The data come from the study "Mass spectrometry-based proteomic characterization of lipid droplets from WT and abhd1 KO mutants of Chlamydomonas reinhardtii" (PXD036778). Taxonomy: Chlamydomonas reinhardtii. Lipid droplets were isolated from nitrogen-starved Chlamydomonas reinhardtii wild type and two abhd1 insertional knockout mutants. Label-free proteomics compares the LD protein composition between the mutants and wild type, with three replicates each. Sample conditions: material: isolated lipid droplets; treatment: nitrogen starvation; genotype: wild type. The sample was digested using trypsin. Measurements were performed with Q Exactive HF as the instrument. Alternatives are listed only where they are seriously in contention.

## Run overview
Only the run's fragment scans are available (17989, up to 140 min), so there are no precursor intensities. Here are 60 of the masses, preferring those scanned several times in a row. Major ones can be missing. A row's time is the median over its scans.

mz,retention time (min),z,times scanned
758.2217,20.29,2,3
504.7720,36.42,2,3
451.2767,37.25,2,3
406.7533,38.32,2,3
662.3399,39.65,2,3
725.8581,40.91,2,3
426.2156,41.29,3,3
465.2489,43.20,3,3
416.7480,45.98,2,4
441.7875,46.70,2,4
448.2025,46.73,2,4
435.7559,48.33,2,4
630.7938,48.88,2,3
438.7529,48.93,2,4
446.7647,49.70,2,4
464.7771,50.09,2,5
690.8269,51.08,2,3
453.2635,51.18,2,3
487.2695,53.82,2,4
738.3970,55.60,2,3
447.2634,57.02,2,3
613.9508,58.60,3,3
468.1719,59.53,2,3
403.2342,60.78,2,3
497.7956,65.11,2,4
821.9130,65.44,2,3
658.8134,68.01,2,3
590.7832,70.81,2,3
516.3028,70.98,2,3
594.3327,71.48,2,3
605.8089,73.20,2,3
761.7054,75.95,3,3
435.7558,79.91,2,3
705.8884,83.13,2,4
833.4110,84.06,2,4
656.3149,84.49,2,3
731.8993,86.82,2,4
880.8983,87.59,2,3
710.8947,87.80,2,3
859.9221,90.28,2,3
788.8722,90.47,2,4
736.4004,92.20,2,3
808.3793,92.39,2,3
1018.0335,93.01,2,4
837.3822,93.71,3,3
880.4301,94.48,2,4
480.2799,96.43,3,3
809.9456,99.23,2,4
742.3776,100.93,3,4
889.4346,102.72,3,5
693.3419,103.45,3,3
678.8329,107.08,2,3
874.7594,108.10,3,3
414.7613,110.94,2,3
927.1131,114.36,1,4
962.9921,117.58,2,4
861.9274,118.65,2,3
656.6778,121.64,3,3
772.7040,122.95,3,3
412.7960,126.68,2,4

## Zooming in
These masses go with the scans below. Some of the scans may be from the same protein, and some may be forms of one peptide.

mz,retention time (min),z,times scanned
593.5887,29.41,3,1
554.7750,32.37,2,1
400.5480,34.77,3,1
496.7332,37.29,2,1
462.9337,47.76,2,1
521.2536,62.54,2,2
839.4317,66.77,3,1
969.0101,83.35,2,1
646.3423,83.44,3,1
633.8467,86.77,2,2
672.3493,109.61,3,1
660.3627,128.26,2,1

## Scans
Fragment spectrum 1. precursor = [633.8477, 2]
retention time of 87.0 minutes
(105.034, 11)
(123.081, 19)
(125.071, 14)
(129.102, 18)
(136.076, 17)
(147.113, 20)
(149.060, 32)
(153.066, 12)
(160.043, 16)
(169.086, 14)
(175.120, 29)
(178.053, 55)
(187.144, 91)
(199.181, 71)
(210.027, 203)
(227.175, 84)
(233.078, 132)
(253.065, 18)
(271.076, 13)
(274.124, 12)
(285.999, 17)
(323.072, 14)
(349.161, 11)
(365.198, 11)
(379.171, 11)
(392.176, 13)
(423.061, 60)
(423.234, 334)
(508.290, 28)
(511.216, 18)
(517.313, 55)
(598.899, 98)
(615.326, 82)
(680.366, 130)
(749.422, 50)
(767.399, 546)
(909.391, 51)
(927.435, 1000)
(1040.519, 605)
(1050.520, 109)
Candidates:
  LLIC[+57.0215]SYGAITR, probability 99%
From: Uncharacterized protein (CHLRE_02g115900v5, A0A2K3E3A6)
Matched peaks:
- Y immonium, 136.076
- y1, 175.120
- a2, 199.181
- b2, 227.175
- int. IC[+57.0215], 274.124
- y5, 517.313
- y6, 680.366
- y7, 767.399
- y8, 927.435
- y9, 1040.519

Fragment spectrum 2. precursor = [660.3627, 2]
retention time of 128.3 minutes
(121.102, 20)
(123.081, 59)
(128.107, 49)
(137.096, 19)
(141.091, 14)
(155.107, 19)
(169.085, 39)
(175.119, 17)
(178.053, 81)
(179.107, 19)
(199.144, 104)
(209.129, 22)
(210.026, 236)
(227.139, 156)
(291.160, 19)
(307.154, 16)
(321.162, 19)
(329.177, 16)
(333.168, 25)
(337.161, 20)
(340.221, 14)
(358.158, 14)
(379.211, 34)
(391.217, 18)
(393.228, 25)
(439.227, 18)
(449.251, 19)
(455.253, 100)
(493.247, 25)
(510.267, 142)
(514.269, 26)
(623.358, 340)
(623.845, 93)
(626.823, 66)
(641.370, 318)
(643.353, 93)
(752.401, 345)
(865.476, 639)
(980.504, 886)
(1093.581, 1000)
Candidates:
  [+42.0106]-LALDLEIATYR, probability 40%
  [+42.0106]-LALDIEIATYR, probability 40%
  something unlisted, probability 20%
From: Keratin, type II cytoskeletal 1 (KRT1, P04264, Homo sapiens) (or a close relative), a common contaminant
Matched peaks, assuming the first:
- a1, 128.107
- y1, 175.119
- a2, 199.144
- b2-18, 209.129
- b2, 227.139
- y2-17, 321.162
- b3, 340.221
- int. DLE, 358.158
- y3, 439.227
- b4, 455.253
- y4-17, 493.247
- y4, 510.267
- y5, 623.358
- y6, 752.401
- y7, 865.476
- y8, 980.504
- y9, 1093.581

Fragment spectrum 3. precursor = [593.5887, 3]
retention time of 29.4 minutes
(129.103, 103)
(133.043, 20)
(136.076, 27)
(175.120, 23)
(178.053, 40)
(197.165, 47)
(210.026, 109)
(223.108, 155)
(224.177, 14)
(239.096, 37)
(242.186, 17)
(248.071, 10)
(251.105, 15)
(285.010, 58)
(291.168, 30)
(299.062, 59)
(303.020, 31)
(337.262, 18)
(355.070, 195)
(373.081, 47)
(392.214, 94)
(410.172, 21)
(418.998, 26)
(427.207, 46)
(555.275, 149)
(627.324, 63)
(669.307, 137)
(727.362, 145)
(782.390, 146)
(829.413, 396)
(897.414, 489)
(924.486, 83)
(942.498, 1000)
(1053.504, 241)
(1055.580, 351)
Candidates:
  SYC[+57.0215]SNNGVDLNQHDR, probability 99%
From: Long-chain-fatty-acid--CoA ligase (CHLRE_13g566650v5, A0A2K3CZB8)
Matched peaks:
- C(cam) immonium, 133.043
- Y immonium, 136.076
- y1, 175.120
- a2, 223.108
- b2, 251.105
- y3-17, 410.172
- y3, 427.207
- y5, 669.307
- y6, 782.390
- y7, 897.414
- y9, 1053.504

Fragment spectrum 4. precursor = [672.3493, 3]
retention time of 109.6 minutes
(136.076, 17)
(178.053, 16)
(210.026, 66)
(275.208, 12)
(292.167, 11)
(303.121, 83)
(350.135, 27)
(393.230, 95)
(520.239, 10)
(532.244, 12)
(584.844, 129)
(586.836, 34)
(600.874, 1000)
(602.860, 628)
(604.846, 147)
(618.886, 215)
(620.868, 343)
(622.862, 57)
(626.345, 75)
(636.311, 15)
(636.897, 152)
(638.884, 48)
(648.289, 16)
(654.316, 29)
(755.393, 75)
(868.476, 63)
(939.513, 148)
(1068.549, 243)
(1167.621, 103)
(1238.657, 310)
Candidates:
  LSQGEYVAVEALESTYKK, probability 90%
From: Long-chain-fatty-acid--CoA ligase (CHLRE_13g566650v5, A0A2K3CZB8)
Matched peaks:
- Y immonium, 136.076
- y2, 275.208
- int. GEY, 350.135
- y5, 626.345
- y6, 755.393
- y7, 868.476
- y8, 939.513
- y9, 1068.549
- y10, 1167.621
- y11, 1238.657

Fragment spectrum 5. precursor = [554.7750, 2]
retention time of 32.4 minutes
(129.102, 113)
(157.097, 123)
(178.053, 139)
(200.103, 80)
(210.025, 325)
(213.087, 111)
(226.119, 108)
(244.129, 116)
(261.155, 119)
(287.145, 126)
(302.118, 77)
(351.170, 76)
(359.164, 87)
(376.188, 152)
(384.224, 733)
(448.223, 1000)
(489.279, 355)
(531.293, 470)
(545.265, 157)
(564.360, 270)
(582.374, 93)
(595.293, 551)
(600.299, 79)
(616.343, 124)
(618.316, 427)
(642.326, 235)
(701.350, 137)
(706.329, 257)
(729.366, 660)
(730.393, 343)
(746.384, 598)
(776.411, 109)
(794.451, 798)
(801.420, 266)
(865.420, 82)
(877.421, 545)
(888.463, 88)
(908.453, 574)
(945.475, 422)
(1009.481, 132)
Candidates:
  VGSAAQFPGM[+15.9949]K, probability 99%
From: ATP synthase subunit alpha (atpA, Q96550)
Matched peaks:
- a2, 129.102
- b2, 157.097
- b3-18, 226.119
- b3, 244.129
- int. PGM[+15.9949], 302.118
- y3, 351.170
- y4-64, 384.224
- y4, 448.223
- y5-64, 531.293
- y5, 595.293
- y6-17, 706.329
- y7-64, 730.393
- y8-64, 801.420
- y8, 865.420
- y9-64, 888.463
- y10-64, 945.475
- y10, 1009.481

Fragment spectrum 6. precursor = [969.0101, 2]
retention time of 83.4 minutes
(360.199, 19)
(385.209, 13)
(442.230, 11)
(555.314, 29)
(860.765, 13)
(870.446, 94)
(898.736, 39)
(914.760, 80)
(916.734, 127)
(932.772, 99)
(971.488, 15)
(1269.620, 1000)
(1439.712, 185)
Candidates:
  LAEALGLPSNTPQAVDNAR, probability 90%
From: ATP-grasp domain-containing protein (CHLRE_13g582800v5, A0A2K3D0I5)
Matched peaks:
- y3, 360.199
- b4, 385.209
- b6, 555.314
- y8, 870.446
- y9, 971.488
- y12, 1269.620
- y14, 1439.712

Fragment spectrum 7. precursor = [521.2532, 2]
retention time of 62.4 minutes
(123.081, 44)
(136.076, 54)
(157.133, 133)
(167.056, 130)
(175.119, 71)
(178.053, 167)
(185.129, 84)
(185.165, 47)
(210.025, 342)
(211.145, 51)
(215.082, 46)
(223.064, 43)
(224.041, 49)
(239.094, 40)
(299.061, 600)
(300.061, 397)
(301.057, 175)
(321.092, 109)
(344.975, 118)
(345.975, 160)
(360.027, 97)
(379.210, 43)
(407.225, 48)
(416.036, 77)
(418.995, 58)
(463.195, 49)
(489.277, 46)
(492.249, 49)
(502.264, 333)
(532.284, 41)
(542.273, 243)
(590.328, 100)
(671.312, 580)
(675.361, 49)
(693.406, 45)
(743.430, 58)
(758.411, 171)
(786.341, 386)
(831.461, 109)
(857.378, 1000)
Candidates:
  ALADEYGFR, probability 99%
From: Ras-related protein Rab-1 (CHLRE_15g641800v5, A0A2K3CWV9)
Matched peaks:
- Y immonium, 136.076
- a2, 157.133
- y1, 175.119
- b2, 185.129
- y3, 379.210
- y4, 542.273
- y5, 671.312
- y6, 786.341
- y7, 857.378

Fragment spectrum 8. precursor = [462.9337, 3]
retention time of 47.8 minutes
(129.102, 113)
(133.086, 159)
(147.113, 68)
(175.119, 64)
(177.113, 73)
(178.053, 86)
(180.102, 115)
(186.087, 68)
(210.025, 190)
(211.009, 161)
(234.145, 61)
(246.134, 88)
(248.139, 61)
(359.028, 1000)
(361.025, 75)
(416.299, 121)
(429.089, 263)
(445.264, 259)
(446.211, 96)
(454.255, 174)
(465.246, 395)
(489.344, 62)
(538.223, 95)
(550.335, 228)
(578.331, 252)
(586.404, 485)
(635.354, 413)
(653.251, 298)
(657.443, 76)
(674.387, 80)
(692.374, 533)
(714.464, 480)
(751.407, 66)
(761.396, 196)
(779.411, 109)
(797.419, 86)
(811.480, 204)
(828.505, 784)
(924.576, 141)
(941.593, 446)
Candidates:
  IM[+15.9949]GQINGAGLIKR, probability 99%
From: Long-chain-fatty-acid--CoA ligase (CHLRE_13g566650v5, A0A2K3CZB8)
Matched peaks:
- y1, 175.119
- int. GAG, 186.087
- y3, 416.299
- b4, 446.211
- y5, 586.404
- y6, 657.443
- y7, 714.464
- y8-17, 811.480
- y8, 828.505
- y9, 941.593

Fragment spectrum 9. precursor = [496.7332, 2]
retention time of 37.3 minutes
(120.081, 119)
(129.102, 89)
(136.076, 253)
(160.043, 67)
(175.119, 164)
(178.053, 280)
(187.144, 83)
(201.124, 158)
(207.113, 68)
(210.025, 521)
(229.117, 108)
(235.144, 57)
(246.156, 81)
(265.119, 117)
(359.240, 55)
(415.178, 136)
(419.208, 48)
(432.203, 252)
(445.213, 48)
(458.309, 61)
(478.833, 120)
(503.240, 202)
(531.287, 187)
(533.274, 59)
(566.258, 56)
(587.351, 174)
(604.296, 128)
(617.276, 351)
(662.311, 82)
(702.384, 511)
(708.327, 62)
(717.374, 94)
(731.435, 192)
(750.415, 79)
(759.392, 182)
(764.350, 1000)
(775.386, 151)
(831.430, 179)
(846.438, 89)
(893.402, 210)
Candidates:
  VEFNAPC[+57.0215]R, probability 99%
From: Transmembrane 9 superfamily member (CHLRE_16g675958v5, A0A2K3CTZ8)
Matched peaks:
- F immonium, 120.081
- y1, 175.119
- a2, 201.124
- b2, 229.117
- y3-17, 415.178
- y3, 432.203
- y4, 503.240
- y5, 617.276
- y6, 764.350
- y7, 893.402

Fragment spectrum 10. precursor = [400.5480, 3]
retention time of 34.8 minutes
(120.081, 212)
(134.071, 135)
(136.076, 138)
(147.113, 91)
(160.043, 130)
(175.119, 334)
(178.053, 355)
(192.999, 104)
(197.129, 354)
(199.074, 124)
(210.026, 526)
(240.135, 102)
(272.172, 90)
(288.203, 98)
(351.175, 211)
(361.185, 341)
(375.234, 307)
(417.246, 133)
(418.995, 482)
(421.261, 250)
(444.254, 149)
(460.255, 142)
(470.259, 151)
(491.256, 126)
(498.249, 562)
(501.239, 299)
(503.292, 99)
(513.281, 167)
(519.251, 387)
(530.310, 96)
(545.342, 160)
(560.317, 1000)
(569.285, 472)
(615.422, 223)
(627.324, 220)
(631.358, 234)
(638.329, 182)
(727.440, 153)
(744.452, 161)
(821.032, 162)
Candidates:
  HAAAFAAGGASLR, probability 99%
From: Uncharacterized protein (CHLRE_16g673505v5, A8J3C5)
Matched peaks:
- F immonium, 120.081
- y1, 175.119
- y2, 288.203
- b4, 351.175
- int. AAAF, 361.185
- y3, 375.234
- b5, 498.249
- y5, 503.292
- y6, 560.317
- b6, 569.285
- y7, 631.358

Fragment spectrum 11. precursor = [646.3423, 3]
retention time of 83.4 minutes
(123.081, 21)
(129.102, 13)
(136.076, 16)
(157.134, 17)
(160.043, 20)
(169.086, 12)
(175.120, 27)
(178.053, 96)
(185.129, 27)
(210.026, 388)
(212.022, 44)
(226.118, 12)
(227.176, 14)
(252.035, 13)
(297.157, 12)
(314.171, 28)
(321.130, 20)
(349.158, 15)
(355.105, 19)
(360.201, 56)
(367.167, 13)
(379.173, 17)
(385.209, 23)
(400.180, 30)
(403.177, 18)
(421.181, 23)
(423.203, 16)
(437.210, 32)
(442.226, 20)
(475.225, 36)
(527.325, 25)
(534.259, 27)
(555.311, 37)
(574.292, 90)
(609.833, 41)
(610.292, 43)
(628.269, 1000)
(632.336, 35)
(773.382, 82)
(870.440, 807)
The same neutral mass as scan 6, at another charge and at about the same time. Shared peaks include scan 6's b4, b6, y3 and y8.
Candidates:
  LAEALGLPSNTPQAVDNAR, probability 99%
From: ATP-grasp domain-containing protein (CHLRE_13g582800v5, A0A2K3D0I5)
Matched peaks:
- a2, 157.134
- y1, 175.120
- b2, 185.129
- int. PQA, 297.157
- b3, 314.171
- y3, 360.201
- b4, 385.209
- int. PSNT, 400.180
- y4, 475.225
- y10-18^2, 534.259
- b6, 555.311
- y5, 574.292
- y7, 773.382
- y8, 870.440

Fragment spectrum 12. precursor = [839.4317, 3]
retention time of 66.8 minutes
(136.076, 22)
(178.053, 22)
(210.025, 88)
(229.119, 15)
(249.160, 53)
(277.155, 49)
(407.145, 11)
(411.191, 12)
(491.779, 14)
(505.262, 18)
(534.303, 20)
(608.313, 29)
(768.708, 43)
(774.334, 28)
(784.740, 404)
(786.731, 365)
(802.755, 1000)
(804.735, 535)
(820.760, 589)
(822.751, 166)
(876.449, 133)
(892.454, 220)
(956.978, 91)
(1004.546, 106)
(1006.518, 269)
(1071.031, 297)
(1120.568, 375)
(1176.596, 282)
Candidates:
  YLVEVEPARPAN[+0.9840]GDKPSASPVYR, probability 85%
  something unlisted, probability 15%
From: Long-chain-fatty-acid--CoA ligase (CHLRE_13g566650v5, A0A2K3CZB8)
Matched peaks:
- Y immonium, 136.076
- a2, 249.160
- b2, 277.155
- b4, 505.262
- y4, 534.303
- int. PARPAN[+0.9840], 608.313
- y8, 876.449
- y17^2, 892.454
- y18^2, 956.978
- y9, 1004.546
- y19^2, 1006.518
- y20^2, 1071.031
- y21^2, 1120.568
- y11, 1176.596

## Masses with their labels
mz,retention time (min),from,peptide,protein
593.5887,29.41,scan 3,SYC[+57.0215]SNNGVDLNQHDR,Long-chain-fatty-acid--CoA ligase (A0A2K3CZB8)
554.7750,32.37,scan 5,VGSAAQFPGM[+15.9949]K,atpA
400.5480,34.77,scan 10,HAAAFAAGGASLR,Uncharacterized protein (A8J3C5)
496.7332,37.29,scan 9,VEFNAPC[+57.0215]R,Transmembrane 9 superfamily member (A0A2K3CTZ8)
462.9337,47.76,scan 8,IM[+15.9949]GQINGAGLIKR,Long-chain-fatty-acid--CoA ligase (A0A2K3CZB8)
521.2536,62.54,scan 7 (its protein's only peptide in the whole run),ALADEYGFR,Ras-related protein Rab-1 (A0A2K3CWV9) (rests on one peptide)
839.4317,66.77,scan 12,YLVEVEPARPAN[+0.9840]GDKPSASPVYR,Long-chain-fatty-acid--CoA ligase (A0A2K3CZB8)
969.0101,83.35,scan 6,LAEALGLPSNTPQAVDNAR,ATP-grasp domain-containing protein (A0A2K3D0I5)
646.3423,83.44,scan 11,LAEALGLPSNTPQAVDNAR,ATP-grasp domain-containing protein (A0A2K3D0I5)
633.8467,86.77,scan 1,LLIC[+57.0215]SYGAITR,Uncharacterized protein (A0A2K3E3A6)
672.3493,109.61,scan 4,LSQGEYVAVEALESTYKK,Long-chain-fatty-acid--CoA ligase (A0A2K3CZB8)
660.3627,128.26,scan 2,[+42.0106]-LALDLEIATYR (I or L uncertain),"KRT1 of Homo sapiens (or a close relative), a contaminant"

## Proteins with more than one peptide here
- Scans 3, 4, 8 and 12: 4 peptides of Long-chain-fatty-acid--CoA ligase (CHLRE_13g566650v5, A0A2K3CZB8). These scans cover residues 9-31, 258-272, 334-346 and 527-544 of its 672 residues.